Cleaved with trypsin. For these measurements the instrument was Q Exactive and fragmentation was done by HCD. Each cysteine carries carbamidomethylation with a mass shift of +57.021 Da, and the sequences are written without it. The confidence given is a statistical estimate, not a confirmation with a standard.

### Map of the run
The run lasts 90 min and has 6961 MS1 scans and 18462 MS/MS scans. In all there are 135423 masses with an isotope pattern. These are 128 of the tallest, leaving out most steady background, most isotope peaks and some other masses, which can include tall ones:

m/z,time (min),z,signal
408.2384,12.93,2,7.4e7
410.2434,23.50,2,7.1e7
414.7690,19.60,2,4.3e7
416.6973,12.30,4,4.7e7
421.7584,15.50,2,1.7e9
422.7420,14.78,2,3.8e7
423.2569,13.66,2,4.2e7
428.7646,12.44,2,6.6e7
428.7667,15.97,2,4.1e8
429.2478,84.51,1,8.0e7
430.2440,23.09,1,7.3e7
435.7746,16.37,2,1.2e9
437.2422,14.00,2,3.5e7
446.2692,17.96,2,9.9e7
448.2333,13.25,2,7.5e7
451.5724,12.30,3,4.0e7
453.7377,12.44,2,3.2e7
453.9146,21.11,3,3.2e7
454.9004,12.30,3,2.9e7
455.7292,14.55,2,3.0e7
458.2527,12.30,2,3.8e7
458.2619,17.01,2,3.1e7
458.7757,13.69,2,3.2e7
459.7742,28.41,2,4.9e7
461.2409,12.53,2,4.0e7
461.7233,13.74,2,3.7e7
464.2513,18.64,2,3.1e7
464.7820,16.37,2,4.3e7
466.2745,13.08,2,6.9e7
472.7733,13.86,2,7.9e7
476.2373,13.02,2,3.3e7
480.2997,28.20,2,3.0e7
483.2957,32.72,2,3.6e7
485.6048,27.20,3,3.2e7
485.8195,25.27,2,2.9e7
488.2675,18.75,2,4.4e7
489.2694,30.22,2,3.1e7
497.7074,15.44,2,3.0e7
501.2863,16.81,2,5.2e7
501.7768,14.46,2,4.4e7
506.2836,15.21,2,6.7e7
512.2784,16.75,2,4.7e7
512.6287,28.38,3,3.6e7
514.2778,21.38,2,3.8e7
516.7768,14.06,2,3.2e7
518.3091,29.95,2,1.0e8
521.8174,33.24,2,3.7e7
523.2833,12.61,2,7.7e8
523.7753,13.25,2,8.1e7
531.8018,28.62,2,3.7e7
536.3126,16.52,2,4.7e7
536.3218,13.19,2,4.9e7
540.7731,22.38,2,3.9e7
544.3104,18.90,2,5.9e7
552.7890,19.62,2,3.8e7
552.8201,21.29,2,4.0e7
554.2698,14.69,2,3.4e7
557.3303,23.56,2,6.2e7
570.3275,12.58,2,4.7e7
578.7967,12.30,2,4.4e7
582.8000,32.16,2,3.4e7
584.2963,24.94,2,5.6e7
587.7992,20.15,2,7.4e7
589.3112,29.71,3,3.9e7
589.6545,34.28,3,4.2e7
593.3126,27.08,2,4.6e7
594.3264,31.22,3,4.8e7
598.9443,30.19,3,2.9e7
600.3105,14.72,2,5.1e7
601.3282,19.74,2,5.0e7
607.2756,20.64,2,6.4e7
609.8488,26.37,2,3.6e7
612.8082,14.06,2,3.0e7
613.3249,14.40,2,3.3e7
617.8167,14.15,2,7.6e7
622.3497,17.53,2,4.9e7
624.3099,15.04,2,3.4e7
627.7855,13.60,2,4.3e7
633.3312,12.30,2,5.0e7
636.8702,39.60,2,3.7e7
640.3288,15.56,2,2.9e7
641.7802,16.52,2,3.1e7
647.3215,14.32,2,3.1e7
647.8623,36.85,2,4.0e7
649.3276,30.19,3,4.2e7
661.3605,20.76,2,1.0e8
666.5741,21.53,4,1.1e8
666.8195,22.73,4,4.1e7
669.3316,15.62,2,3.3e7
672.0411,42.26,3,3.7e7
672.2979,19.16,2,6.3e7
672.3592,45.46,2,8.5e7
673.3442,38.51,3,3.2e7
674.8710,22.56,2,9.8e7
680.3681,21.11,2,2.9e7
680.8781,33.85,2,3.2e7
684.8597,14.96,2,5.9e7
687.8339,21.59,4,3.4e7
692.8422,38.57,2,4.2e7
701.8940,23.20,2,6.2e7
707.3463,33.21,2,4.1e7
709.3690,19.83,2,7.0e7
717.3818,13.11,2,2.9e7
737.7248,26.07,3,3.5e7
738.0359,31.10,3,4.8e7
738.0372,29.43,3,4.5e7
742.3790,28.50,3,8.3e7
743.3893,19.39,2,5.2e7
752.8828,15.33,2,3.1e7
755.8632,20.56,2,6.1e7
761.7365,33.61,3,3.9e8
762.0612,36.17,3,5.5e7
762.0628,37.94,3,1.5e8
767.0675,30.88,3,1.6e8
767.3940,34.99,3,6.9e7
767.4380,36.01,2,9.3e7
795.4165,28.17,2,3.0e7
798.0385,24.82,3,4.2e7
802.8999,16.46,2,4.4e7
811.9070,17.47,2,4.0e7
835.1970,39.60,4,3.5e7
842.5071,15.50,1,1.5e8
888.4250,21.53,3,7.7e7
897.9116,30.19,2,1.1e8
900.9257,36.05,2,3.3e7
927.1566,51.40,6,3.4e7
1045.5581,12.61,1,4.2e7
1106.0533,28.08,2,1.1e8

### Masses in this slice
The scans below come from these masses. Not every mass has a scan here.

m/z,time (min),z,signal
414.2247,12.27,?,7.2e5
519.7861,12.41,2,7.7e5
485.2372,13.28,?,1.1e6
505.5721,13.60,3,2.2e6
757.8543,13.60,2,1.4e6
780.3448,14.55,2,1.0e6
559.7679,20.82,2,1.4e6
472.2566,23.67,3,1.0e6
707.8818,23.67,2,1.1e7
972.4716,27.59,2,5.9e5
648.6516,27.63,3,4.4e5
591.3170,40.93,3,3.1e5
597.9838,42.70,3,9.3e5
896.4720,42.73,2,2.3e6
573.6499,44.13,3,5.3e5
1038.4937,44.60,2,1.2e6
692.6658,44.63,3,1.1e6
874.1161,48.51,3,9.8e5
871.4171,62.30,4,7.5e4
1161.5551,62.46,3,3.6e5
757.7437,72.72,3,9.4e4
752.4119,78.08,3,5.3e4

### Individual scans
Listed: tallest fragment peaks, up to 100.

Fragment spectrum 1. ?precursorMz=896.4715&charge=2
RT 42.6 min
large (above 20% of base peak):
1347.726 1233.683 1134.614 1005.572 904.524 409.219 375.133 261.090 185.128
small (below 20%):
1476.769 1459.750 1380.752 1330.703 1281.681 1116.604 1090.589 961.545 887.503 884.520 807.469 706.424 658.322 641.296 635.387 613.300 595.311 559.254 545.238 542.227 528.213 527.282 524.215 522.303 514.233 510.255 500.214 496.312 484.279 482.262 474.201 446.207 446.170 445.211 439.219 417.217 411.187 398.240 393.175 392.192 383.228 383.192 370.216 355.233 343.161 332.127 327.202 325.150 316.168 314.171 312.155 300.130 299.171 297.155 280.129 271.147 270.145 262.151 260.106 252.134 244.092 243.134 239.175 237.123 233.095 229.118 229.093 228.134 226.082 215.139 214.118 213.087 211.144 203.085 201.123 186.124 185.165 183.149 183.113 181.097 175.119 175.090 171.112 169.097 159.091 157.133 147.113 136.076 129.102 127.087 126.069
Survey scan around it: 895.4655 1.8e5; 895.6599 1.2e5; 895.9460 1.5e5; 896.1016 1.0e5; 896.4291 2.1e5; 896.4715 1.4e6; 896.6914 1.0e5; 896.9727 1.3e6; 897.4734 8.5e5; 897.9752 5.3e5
Assignments:
157.133,a2
175.090,int. AM-CO
175.119,y1
185.128,b2
186.124,int. NV-CO
201.123,int. VE-CO
203.085,int. AM
214.118,int. NV
226.082,int. EN-H2O
229.118,int. VE
233.095,int. ME-CO
244.092,int. EN
252.134,int. PTA-H2O
261.090,int. ME
262.151,y2
270.145,int. PTA
316.168,b3
325.150,int. ENV-H2O
332.127,int. AME
343.161,int. ENV
375.133,int. MEN
383.228,int. PTAL
392.192,y3-NH3
409.219,y3
417.217,a4
445.211,b4
446.170,int. AMEN
474.201,int. MENV
496.312,int. PTALI
522.303,y4
542.227,b5-NH3
559.254,b5
635.387,y5
641.296,b6-NH3
658.322,b6
706.424,y6
807.469,y7
887.503,y8-NH3
904.524,y8
1005.572,y9
1116.604,y10-H2O
1134.614,y10
1233.683,y11
1330.703,y12-NH3
1347.726,y12
1459.750,y13-NH3
1476.769,y13
Interpretation: LAMENVETPTALIFSR (0.99)

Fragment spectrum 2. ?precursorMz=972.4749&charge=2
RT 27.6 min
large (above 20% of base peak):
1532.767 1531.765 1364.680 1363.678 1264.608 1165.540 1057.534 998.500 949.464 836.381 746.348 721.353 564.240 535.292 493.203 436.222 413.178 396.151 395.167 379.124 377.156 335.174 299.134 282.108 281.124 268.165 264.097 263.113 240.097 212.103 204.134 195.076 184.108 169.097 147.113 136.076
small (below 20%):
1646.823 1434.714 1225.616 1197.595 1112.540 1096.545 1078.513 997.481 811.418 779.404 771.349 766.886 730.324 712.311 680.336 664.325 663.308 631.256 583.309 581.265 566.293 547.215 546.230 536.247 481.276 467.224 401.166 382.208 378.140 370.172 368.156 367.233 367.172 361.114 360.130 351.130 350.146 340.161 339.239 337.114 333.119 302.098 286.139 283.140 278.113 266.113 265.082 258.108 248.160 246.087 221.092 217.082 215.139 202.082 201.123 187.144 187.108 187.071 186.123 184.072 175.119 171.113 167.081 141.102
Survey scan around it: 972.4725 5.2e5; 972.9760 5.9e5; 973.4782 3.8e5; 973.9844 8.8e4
Assignments:
141.102,int. PA-CO
147.113,y1
169.097,int. PA
171.113,int. AV
184.072,int. SN-H2O
184.108,a2
186.123,y2-H2O
187.071,int. GE
187.108,y2-NH3
195.076,b2-NH3
201.123,int. VT
202.082,int. SN
204.134,y2
212.103,b2
217.082,int. SE
268.165,int. PAV
281.124,b3-H2O
282.108,b3-NH3
283.140,int. NPA
286.139,int. IDG
299.134,b3
302.098,int. DGE
335.174,y3
367.233,int. PAVV
370.172,int. SNPA
382.208,int. NPAV
395.167,b4-H2O
396.151,b4-NH3
401.166,int. DGEV
413.178,b4
436.222,y4
467.224,int. PSNPA
493.203,b5-NH3
535.292,y5
564.240,b6-NH3
566.293,int. PSNPAV
581.265,b6
583.309,int. PAVVSE
663.308,b7-NH3
680.336,b7
721.353,y7
779.404,b8
836.381,y8
949.464,y9
1078.513,y10
1165.540,y11
1264.608,y12
1363.678,y13
1364.680,y13 iso1
1434.714,y14
1531.765,y15
1532.767,y15 iso1
Interpretation: NPSNPAVVSEIDGEVTMGK (0.99)

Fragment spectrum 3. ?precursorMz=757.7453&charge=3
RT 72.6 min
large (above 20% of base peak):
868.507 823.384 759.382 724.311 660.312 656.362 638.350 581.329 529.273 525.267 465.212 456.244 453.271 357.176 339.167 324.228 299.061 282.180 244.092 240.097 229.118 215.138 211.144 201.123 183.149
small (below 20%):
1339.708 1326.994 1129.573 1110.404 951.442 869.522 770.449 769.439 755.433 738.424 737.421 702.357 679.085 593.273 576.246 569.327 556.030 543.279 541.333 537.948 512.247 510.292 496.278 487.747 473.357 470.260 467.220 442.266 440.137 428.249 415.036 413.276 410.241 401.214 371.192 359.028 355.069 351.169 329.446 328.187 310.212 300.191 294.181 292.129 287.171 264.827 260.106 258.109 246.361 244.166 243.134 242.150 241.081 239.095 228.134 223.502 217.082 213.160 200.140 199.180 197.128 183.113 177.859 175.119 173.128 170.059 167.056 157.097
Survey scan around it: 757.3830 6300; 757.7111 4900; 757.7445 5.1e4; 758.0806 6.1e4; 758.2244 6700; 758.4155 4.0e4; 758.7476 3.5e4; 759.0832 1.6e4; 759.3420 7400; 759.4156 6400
Assignments:
173.128,a2
183.113,b2-H2O
201.123,b2
282.180,b3-H2O
287.171,y3-CH4SO
300.191,b3
310.212,int. LVP
324.228,int. PLL
328.187,int. DLV
351.169,y3
357.176,int. IQD
371.192,int. LEQ
401.214,y4-CH4SO
413.276,b4
428.249,int. SVIQ
453.271,int. PLLE
456.244,int. VIQD
465.212,y4
470.260,int. IQDL
529.273,y5-CH4SO
541.333,b5
576.246,y5-NH3
581.329,int. PLLEQ
593.273,y5
638.350,b6-H2O
656.362,b6
660.312,y6-CH4SO
702.357,y12²⁺
724.311,y6
759.382,y7-CH4SO
769.439,b7
823.384,y7
868.507,b8
951.442,y8
1129.573,y10-CH4SO
1339.708,y12-CH4SO
Interpretation: ISVIQDLVPLLEQVMQNGM(ox)K (0.99)

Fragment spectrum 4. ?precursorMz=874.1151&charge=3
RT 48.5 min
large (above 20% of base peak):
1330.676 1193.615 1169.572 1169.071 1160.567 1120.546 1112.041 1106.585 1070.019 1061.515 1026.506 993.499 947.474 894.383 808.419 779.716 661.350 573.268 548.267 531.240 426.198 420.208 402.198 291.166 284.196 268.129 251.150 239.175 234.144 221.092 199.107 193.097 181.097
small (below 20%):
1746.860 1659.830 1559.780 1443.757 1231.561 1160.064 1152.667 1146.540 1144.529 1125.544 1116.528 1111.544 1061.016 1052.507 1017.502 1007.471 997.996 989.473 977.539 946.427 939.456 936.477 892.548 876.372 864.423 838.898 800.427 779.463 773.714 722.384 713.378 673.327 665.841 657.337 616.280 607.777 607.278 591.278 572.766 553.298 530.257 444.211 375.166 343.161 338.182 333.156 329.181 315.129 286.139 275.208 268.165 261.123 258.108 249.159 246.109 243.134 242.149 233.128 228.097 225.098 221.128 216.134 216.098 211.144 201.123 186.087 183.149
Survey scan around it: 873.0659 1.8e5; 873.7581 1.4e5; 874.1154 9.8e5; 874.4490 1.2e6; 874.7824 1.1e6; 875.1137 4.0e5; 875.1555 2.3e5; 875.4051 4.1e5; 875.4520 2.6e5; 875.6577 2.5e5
Assignments:
181.097,int. PT-H2O
183.149,int. LP-CO
186.087,int. GQ
199.107,int. PT
201.123,int. SL
211.144,int. LP
216.134,y2-H2O
225.098,int. HS
228.097,int. TSG-H2O
234.144,y2
242.149,int. IQ
246.109,int. TSG
251.150,int. LH
258.108,int. QE
268.129,int. PTS-H2O
284.196,b3
286.139,int. PTS
291.166,y3
315.129,int. QEG
333.156,int. GQF
338.182,int. LHS
343.161,int. PTSG
402.198,y4-H2O
420.208,y4
444.211,int. PTSGT
530.257,y5-H2O
531.240,y5-NH3
548.267,y5
591.278,int. PTSGTF
661.350,y6
665.841,y12²⁺
713.378,y13-H2O²⁺
722.384,y13²⁺
779.716,y22³⁺
808.419,y7
936.477,y8
947.474,y17²⁺
989.473,y18-NH3²⁺
993.499,y9
997.996,y18²⁺
1017.502,y19-H2O²⁺
1026.506,y19²⁺
1061.016,y20-H2O²⁺
1061.515,y20-NH3²⁺
1070.019,y20²⁺
1106.585,y10
1111.544,y21-H2O²⁺
1112.041,y21-H2O²⁺ iso1
1120.546,y21²⁺
1160.064,y22-H2O²⁺
1160.567,y22-NH3²⁺
1169.071,y22²⁺
1169.572,y22²⁺ iso1
1193.615,y11
1330.676,y12
1443.757,y13
1659.830,y15
1746.860,y16
Interpretation: GILPTSGTFSTDLHSLGQFIQEGSK (0.99)

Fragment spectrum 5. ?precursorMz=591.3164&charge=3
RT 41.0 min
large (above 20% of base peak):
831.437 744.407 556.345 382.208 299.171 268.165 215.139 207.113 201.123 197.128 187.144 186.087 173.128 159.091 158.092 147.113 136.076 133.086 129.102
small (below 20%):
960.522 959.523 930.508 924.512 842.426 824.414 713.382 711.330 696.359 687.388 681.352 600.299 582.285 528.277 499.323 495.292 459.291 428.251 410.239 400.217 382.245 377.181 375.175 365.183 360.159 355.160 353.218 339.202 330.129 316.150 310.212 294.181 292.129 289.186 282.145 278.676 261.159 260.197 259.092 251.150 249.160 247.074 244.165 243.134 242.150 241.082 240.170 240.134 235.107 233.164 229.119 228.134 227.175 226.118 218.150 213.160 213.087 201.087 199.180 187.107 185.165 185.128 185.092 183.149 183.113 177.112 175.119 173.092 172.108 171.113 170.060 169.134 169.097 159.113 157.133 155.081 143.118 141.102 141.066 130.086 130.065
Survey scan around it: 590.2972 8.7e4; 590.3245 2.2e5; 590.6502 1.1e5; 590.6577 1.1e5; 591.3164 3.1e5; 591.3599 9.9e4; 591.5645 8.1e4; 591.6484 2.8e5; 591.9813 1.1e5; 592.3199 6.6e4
Assignments:
129.102,y1-H2O
130.086,y1-NH3
147.113,y1
158.092,a2
186.087,b2
201.123,y2-NH3
218.150,y2
242.150,int. GLA
268.165,int. PGL
278.676,y6²⁺
282.145,b3-NH3
289.186,y3
299.171,b3
316.150,int. EVS
330.129,int. AEE
339.202,int. PGLA
382.208,b4-H2O
400.217,b4
410.239,int. PGLAA
459.291,y5
495.292,b5-H2O
556.345,y6
687.388,y7
696.359,b7-NH3
713.382,b7
744.407,y8
824.414,b8-H2O
831.437,y9
842.426,b8
930.508,y10
Interpretation: NAITIAEEVSGMPGLAAK (0.99)

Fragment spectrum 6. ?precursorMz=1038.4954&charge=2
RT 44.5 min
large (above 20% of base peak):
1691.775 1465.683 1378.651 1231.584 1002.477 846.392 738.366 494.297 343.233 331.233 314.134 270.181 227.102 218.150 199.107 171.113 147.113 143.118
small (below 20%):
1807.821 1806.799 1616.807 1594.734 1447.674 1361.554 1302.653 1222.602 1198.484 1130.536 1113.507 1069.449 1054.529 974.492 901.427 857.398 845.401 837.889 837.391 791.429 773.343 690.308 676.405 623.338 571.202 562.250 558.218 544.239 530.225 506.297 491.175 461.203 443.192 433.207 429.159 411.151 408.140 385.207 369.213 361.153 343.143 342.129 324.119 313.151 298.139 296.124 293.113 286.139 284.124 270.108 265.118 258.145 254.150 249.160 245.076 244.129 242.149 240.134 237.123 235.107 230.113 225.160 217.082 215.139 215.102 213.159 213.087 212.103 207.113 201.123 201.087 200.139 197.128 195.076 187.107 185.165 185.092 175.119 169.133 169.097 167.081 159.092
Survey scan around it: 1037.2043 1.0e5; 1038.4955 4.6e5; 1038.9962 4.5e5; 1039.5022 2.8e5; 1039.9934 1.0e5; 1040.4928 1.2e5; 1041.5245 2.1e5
Assignments:
143.118,a2
147.113,y1
171.113,b2
185.092,int. DP-CO
185.165,int. IV-CO
187.107,int. VD-CO
199.107,int. PE-CO
200.139,y2-H2O
201.123,y2-NH3
207.113,int. SF-CO
212.103,int. TQ-H2O
213.087,int. DP
213.159,int. IV
215.102,int. VD
217.082,int. ES
218.150,y2
227.102,int. PE
230.113,int. TQ
235.107,int. SF
237.123,int. TY-CO
245.076,int. DE
265.118,int. TY
270.181,b3
293.113,int. EY
296.124,int. PES-H2O
314.134,int. PES
324.119,int. DPE-H2O
331.233,y3
342.129,int. DPE
385.207,b4
408.140,int. YDE
429.159,int. DPES
461.203,int. PESF
494.297,y4
562.250,int. PESFT
571.202,int. YDEY
623.338,y5
690.308,int. PESFTQ
738.366,y6
837.391,y14-H2O²⁺
837.889,y14-H2O²⁺ iso1
845.401,b8
846.392,y14²⁺
901.427,y7
1002.477,y8
1113.507,y9-NH3
1130.536,y9
1231.584,y10
1378.651,y11
1447.674,y12-H2O
1465.683,y12
1594.734,y13
1691.775,y14
1806.799,y15
Interpretation: GIVDPESFTQTYDEYIAK (0.99)

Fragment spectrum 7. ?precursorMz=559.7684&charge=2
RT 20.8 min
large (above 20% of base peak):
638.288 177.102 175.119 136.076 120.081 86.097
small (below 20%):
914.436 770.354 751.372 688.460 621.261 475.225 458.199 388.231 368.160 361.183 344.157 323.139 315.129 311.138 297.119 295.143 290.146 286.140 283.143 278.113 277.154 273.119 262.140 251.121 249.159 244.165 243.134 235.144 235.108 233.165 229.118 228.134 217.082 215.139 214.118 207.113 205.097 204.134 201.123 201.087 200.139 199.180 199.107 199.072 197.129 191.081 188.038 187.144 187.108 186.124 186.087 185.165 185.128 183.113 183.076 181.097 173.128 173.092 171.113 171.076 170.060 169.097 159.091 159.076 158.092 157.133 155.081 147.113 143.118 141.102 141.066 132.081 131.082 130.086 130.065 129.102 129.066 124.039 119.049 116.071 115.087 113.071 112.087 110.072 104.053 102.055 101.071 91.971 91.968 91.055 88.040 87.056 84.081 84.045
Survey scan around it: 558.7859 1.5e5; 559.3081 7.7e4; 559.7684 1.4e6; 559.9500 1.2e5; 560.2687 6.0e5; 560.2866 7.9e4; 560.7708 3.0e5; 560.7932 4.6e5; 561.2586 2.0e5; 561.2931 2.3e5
Assignments: nothing assigned
Interpretation: unknown

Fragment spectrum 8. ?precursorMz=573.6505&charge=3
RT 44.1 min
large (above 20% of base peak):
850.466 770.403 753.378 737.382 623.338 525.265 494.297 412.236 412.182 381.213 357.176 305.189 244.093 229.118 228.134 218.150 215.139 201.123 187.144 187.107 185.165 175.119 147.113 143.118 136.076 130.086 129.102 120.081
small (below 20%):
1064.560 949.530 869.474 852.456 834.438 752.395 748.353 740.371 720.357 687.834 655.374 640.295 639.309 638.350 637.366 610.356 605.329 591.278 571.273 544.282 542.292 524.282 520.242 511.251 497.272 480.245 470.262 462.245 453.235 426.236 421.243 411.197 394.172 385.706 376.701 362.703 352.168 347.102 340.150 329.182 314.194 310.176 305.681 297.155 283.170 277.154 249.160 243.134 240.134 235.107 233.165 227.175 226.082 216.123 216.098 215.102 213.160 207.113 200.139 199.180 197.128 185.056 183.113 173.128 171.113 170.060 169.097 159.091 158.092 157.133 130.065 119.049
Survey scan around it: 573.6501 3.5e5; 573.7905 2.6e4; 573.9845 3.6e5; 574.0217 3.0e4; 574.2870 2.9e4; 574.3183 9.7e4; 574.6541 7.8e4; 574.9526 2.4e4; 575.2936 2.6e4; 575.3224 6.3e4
Assignments:
129.102,y1-H2O
130.086,y1-NH3
136.076,imm Y
147.113,y1
158.092,a2
185.165,int. VL-CO
187.107,int. DV-CO
199.180,int. LI-CO
200.139,y2-H2O
201.123,y2-NH3
207.113,int. YA-CO
213.160,int. VL
215.102,int. DV
215.139,int. EL-CO
216.098,int. NE-CO
218.150,y2
226.082,int. NE-H2O
227.175,int. LI
228.134,int. LN
229.118,int. DL
235.107,int. YA
243.134,int. EL
244.093,int. NE
249.160,int. LY-CO
277.154,int. LY
297.155,b3-NH3
357.176,int. LNE
376.701,b7-H2O²⁺
381.213,y3
385.706,b7²⁺
411.197,b4-H2O
412.182,b4-NH3
426.236,b8-H2O²⁺
470.262,int. LNEL
494.297,y4
520.242,int. NELY
524.282,b5-H2O
525.265,b5-NH3
542.292,b5
605.329,y5-H2O
623.338,y5
637.366,b6-H2O
638.350,b6-NH3
655.374,b6
720.357,y6-NH3
737.382,y6
752.395,b7-H2O
753.378,b7-NH3
770.403,b7
850.466,y7
869.474,b8
949.530,y8
1064.560,y9
Interpretation: QGKDLIDVLNELYAK (0.99)

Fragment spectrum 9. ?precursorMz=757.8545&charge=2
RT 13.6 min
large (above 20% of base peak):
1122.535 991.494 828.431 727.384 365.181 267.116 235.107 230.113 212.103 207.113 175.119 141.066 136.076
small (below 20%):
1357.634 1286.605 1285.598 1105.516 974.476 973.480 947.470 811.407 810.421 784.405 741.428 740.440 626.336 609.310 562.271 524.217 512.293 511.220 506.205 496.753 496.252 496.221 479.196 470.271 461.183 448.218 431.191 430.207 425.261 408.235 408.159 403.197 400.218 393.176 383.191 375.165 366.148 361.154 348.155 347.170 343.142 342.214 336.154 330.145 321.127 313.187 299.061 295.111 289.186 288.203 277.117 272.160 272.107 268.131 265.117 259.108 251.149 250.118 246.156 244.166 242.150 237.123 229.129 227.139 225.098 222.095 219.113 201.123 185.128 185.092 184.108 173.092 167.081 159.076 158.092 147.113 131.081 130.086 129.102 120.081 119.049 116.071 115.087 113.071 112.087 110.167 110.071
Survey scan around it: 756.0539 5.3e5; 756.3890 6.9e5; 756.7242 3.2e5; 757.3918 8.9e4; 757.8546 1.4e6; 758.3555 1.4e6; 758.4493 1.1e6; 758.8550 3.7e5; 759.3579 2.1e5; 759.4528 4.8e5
Assignments:
110.071,imm H
112.087,imm R-NH3
131.081,a2
136.076,imm Y
141.066,b2-H2O
158.092,y1-NH3
159.076,b2
173.092,int. TA
175.119,y1
207.113,int. AY-CO
212.103,b3-H2O
225.098,int. SH
230.113,b3
235.107,int. AY
237.123,int. YT-CO
251.149,int. HL
265.117,int. YT
267.116,int. YM-CO
288.203,y2
295.111,int. YM
336.154,int. TAY
365.181,a4
366.148,int. AYM
375.165,b4-H2O
393.176,b4
408.235,y3-NH3
425.261,y3
496.221,a5
496.252,y8²⁺
506.205,b5-H2O
512.293,y4
524.217,b5
609.310,y5-NH3
626.336,y5
727.384,y6
810.421,y7-H2O
811.407,y7-NH3
828.431,y7
973.480,y8-H2O
974.476,y8-NH3
991.494,y8
1105.516,y9-NH3
1122.535,y9
1285.598,y10
1286.605,y10 iso1
Interpretation: GTAYMYTTNSHLR (0.99)

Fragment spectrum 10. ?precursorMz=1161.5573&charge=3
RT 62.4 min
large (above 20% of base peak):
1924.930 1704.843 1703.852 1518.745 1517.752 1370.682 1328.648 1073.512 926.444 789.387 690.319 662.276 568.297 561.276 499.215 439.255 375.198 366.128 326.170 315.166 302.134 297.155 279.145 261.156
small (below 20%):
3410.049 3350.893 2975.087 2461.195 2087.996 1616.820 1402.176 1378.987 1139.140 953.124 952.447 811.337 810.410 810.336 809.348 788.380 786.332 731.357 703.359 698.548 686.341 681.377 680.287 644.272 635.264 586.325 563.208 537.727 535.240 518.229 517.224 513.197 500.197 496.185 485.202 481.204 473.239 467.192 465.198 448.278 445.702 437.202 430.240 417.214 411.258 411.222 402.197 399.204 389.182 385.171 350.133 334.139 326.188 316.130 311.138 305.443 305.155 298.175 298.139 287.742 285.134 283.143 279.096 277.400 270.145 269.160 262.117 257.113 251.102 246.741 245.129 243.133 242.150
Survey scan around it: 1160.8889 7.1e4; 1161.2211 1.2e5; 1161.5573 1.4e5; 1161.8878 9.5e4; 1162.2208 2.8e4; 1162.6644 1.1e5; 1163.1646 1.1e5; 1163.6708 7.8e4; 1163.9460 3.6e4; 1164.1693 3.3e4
Assignments:
261.156,y2
297.155,b3-H2O
298.139,b3-NH3
298.175,int. PTV
302.134,int. VSD
315.166,b3
326.170,int. PVE
350.133,int. EYG
366.128,int. SDY
375.198,y3
385.171,b4-NH3
402.197,b4
439.255,int. PVEL
465.198,int. VSDY
473.239,int. FPVE
499.215,b5-H2O
500.197,b5-NH3
513.197,int. SDYF
517.224,b5
518.229,b5 iso1
535.240,int. ELEY
561.276,y4
568.297,int. PVELE
662.276,b6-H2O
680.287,b6
690.319,y5
731.357,int. PVELEY
789.387,y6
809.348,b7-H2O
810.336,b7-NH3
811.337,b7-NH3 iso1
926.444,y7
1073.512,y8
1370.682,y11
1517.752,y12
1518.745,y12 iso1
1616.820,y13
1703.852,y14
1704.843,y14 iso1
Interpretation: NTVSDYFPVELEYGYSVFPTVFHVEWNNK isolated at M+2 (0.99)

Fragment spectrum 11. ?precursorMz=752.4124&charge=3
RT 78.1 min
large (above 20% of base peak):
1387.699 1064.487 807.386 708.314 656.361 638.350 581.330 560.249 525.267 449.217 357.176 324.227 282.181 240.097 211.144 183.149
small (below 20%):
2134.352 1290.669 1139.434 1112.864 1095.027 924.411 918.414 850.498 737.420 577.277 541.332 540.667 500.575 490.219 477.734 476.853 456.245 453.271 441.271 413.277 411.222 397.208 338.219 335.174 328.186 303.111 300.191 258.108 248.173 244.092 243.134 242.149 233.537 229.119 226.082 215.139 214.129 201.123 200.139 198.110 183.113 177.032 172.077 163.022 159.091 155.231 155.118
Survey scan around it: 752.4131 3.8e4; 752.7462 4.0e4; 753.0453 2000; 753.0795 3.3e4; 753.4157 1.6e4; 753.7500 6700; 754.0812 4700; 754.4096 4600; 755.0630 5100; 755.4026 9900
Compared with scan 3, the neutral mass is about 16.00 Da lighter. Shared peaks include that scan's b2, b3, b4, b5 and b6. Moved by the same mass: scan 3's y3 to 335.174, y4 to 449.217, y5 to 577.277, y6 to 708.314, y7 to 807.386.
Assignments:
183.113,b2-H2O
183.149,int. PL-CO
201.123,b2
211.144,int. PL
215.139,int. LE-CO
229.119,int. DL
240.097,int. EQ-H2O
242.149,int. IQ
243.134,int. LE
244.092,int. QD
258.108,int. EQ
282.181,b3-H2O
300.191,b3
303.111,int. NGM
324.227,int. PLL
328.186,int. DLV
335.174,y3
357.176,int. IQD
413.277,b4
449.217,y4
453.271,int. PLLE
456.245,int. VIQD
541.332,b5
560.249,y5-NH3
577.277,y5
581.330,int. PLLEQ
638.350,b6-H2O
656.361,b6
708.314,y6
807.386,y7
850.498,b8-H2O
918.414,y8-NH3
1064.487,y9
1290.669,y11
1387.699,y12
Interpretation: ISVIQDLVPLLEQVMQNGMK (0.99)

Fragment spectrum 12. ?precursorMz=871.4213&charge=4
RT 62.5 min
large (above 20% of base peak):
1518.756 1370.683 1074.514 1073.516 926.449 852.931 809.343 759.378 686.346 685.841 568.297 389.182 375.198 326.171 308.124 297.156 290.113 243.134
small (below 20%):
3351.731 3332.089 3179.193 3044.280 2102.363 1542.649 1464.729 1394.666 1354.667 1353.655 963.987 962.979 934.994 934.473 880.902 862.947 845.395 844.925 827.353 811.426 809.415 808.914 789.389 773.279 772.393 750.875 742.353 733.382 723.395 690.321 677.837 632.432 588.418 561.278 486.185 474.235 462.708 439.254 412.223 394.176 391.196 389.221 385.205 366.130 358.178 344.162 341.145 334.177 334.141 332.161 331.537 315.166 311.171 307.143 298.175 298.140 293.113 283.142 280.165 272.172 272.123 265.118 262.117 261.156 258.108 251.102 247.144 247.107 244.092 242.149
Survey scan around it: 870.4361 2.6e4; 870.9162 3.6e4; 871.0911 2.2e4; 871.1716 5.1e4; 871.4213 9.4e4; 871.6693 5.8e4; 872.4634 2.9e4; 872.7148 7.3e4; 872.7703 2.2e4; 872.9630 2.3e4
Assignments:
261.156,y2
280.165,int. PTV-H2O
290.113,int. GYS-H2O
297.156,b3-H2O
298.140,b3-NH3
298.175,int. PTV
308.124,int. GYS
315.166,b3
326.171,int. PVE
334.177,int. SVF
366.130,int. SDY
375.198,y3
439.254,int. PVEL
561.278,y4
568.297,int. PVELE
685.841,y11²⁺
686.346,y11²⁺ iso1
690.321,y5
759.378,y12²⁺
789.389,y6
808.914,y13²⁺
809.343,b7-H2O
809.415,y13²⁺ iso1
827.353,b7
926.449,y7
1073.516,y8
1074.514,y8 iso1
1353.655,y11-NH3
1354.667,y11-NH3 iso1
1370.683,y11
Interpretation: NTVSDYFPVELEYGYSVFPTVFHVEWNNK isolated at M+2 (0.99)

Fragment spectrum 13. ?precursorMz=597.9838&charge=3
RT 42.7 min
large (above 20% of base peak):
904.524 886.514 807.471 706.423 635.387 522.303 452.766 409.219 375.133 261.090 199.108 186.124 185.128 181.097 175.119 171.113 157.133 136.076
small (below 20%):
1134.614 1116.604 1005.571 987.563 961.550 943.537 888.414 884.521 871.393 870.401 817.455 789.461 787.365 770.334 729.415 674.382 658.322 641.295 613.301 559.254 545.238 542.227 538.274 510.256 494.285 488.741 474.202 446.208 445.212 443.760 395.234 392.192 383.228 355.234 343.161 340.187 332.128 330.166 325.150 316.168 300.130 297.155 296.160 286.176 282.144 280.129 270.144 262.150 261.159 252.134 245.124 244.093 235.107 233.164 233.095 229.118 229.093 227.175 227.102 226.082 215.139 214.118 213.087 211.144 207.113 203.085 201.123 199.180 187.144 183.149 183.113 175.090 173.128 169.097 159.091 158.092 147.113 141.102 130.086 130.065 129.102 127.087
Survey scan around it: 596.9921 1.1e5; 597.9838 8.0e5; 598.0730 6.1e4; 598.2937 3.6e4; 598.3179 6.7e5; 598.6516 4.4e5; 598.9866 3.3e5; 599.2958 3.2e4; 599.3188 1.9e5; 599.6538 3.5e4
The same neutral mass as scan 1, at another charge and at about the same time. Recurring here: scan 1's y3, y4, y5, y6, y7, y8, y9 and y10.
Assignments:
157.133,a2
158.092,y1-NH3
171.113,int. TP-CO
175.090,int. AM-CO
175.119,y1
181.097,int. TP-H2O
185.128,b2
186.124,int. NV-CO
199.108,int. TP
199.180,int. LI-CO
201.123,int. VE-CO
203.085,int. AM
207.113,int. FS-CO
214.118,int. NV
226.082,int. EN-H2O
227.175,int. LI
229.118,int. VE
233.095,int. ME-CO
233.164,int. IF-CO
235.107,int. FS
244.093,int. EN
245.124,y2-NH3
252.134,int. PTA-H2O
261.090,int. ME
261.159,int. IF
262.150,y2
270.144,int. PTA
286.176,int. TAL
316.168,b3
325.150,int. ENV-H2O
330.166,int. VET
332.128,int. AME
343.161,int. ENV
375.133,int. MEN
383.228,int. PTAL
392.192,y3-NH3
395.234,y7-H2O²⁺
409.219,y3
443.760,y8-H2O²⁺
445.212,b4
452.766,y8²⁺
474.202,int. MENV
494.285,y9-H2O²⁺
522.303,y4
542.227,b5-NH3
559.254,b5
635.387,y5
641.295,b6-NH3
658.322,b6
706.423,y6
770.334,b7-NH3
787.365,b7
789.461,y7-H2O
807.471,y7
870.401,b8-H2O
871.393,b8-NH3
886.514,y8-H2O
888.414,b8
904.524,y8
987.563,y9-H2O
1005.571,y9
1116.604,y10-H2O
1134.614,y10
Interpretation: LAMENVETPTALIFSR (0.99)

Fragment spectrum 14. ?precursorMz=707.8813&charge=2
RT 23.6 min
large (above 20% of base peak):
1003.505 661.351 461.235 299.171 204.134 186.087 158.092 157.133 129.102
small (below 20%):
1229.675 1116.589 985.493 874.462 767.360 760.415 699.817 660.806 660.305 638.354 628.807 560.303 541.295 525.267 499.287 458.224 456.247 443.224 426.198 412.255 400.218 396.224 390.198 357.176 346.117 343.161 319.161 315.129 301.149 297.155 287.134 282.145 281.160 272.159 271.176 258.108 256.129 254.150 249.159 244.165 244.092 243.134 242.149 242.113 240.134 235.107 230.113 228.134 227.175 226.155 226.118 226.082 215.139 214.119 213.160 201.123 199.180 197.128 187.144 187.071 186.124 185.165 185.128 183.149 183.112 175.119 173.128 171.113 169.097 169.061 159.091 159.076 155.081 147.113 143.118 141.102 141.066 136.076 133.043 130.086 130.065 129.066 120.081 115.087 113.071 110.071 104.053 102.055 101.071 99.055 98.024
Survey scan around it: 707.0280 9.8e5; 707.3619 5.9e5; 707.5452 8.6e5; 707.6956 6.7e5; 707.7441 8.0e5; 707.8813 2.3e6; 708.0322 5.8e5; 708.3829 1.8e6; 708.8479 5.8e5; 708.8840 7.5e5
Assignments:
102.055,imm E
129.102,y1-H2O
130.086,y1-NH3
143.118,int. VA-CO
147.113,y1
157.133,int. AL-CO
158.092,a2
159.076,int. AD-CO
169.061,b2-NH3
171.113,int. VA
173.128,int. VT-CO
183.112,int. VT-H2O
185.128,int. AL
186.087,b2
186.124,y2-H2O
187.071,int. AD
199.180,int. LL-CO
201.123,int. VT
204.134,y2
214.119,int. NV
215.139,int. LE-CO
226.082,int. EN-H2O
227.175,int. LL
242.149,int. VAA
243.134,int. LE
244.092,int. EN
254.150,int. TVA-H2O
258.108,int. AAD
271.176,a3
272.159,int. TVA
281.160,b3-H2O
282.145,b3-NH3
299.171,b3
301.149,y3-H2O
315.129,int. AADG
319.161,y3
343.161,int. ENV
357.176,int. LEN
390.198,y4
412.255,b4
443.224,y5-H2O
456.247,int. LENV
461.235,y5
541.295,b5
560.303,y6
661.351,y7
760.415,y8
874.462,y9
985.493,y10-H2O
1003.505,y10
1116.589,y11
1229.675,y12
Interpretation: NALLENVTVAADGK (0.99)

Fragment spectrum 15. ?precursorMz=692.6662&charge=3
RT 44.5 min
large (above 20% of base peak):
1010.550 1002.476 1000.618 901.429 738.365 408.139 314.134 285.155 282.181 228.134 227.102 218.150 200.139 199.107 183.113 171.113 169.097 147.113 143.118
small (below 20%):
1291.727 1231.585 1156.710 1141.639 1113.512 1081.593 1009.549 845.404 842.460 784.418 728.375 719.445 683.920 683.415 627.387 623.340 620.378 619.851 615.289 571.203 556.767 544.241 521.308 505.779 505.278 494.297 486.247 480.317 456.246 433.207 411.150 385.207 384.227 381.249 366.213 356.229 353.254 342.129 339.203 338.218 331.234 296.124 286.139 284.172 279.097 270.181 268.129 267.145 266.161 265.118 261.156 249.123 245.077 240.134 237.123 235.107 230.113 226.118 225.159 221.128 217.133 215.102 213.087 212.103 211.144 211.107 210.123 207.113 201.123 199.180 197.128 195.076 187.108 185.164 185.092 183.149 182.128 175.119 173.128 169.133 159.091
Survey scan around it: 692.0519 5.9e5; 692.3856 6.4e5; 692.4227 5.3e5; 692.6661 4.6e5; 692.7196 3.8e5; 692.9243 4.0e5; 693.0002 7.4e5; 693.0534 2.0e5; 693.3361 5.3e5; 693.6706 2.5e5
The same neutral mass as scan 6, at another charge and at about the same time. Shared peaks include that scan's y2, y3, y4, y5, y6, y7, y8 and y10.
Assignments:
143.118,a2
147.113,y1
171.113,b2
200.139,y2-H2O
201.123,y2-NH3
218.150,y2
270.181,b3
296.124,int. PES-H2O
314.134,int. PES
331.234,y3
342.129,int. DPE
385.207,b4
408.139,int. YDE
494.297,y4
556.767,y9-H2O²⁺
571.203,int. YDEY
623.340,y5
738.365,y6
845.404,b8
901.429,y7
1002.476,y8
1113.512,y9-NH3
1231.585,y10
Interpretation: GIVDPESFTQTYDEYIAK (0.99)
Probably mixed in: LGIGDVTQPIAPAIIEAMHK [z=3] - y2 284.172, b5 456.246, y4 486.247, y5 615.289, y6 728.375, b8 784.418, y9 1009.549

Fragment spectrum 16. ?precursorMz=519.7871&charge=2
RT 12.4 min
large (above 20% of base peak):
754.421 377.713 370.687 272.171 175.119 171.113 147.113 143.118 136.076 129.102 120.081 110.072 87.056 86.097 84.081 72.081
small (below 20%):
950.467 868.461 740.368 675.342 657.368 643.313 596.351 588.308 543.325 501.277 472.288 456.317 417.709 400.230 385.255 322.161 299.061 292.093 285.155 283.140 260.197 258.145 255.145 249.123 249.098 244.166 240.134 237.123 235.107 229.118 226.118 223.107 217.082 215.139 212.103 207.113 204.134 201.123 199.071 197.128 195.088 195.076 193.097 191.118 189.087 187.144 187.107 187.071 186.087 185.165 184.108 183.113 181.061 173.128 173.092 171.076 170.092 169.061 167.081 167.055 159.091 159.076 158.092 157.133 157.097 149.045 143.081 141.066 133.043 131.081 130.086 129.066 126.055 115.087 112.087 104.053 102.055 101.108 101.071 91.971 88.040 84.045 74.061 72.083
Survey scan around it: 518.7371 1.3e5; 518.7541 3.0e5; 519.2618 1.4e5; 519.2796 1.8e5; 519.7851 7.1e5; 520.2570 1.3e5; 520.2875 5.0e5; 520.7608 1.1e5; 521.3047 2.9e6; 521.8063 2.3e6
Assignments:
86.097,imm L/I
87.056,imm N
112.087,imm R-NH3
143.118,a2
158.092,y1-NH3
171.113,b2
175.119,y1
212.103,int. PGG
255.145,y2-NH3
272.171,y2
385.255,y3
472.288,y4
543.325,y5
657.368,y6
868.461,y9
Interpretation: GLPGGNASLPR (0.95)

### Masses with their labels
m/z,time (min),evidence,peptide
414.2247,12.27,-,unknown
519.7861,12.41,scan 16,GLPGGNASLPR
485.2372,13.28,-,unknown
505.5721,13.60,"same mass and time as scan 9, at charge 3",GTAYMYTTNSHLR
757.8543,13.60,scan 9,GTAYMYTTNSHLR
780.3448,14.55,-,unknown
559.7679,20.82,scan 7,unknown
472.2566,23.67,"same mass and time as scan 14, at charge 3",NALLENVTVAADGK
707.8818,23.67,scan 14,NALLENVTVAADGK
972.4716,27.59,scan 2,NPSNPAVVSEIDGEVTMGK
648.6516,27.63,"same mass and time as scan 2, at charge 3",NPSNPAVVSEIDGEVTMGK
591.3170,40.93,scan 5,NAITIAEEVSGMPGLAAK
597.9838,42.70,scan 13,LAMENVETPTALIFSR
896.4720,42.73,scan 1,LAMENVETPTALIFSR
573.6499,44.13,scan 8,QGKDLIDVLNELYAK
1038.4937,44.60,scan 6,GIVDPESFTQTYDEYIAK
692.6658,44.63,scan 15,GIVDPESFTQTYDEYIAK
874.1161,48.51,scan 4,GILPTSGTFSTDLHSLGQFIQEGSK
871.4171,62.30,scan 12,NTVSDYFPVELEYGYSVFPTVFHVEWNNK isolated at M+2
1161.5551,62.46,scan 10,NTVSDYFPVELEYGYSVFPTVFHVEWNNK isolated at M+2
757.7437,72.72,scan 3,ISVIQDLVPLLEQVMQNGM(ox)K
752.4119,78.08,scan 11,ISVIQDLVPLLEQVMQNGMK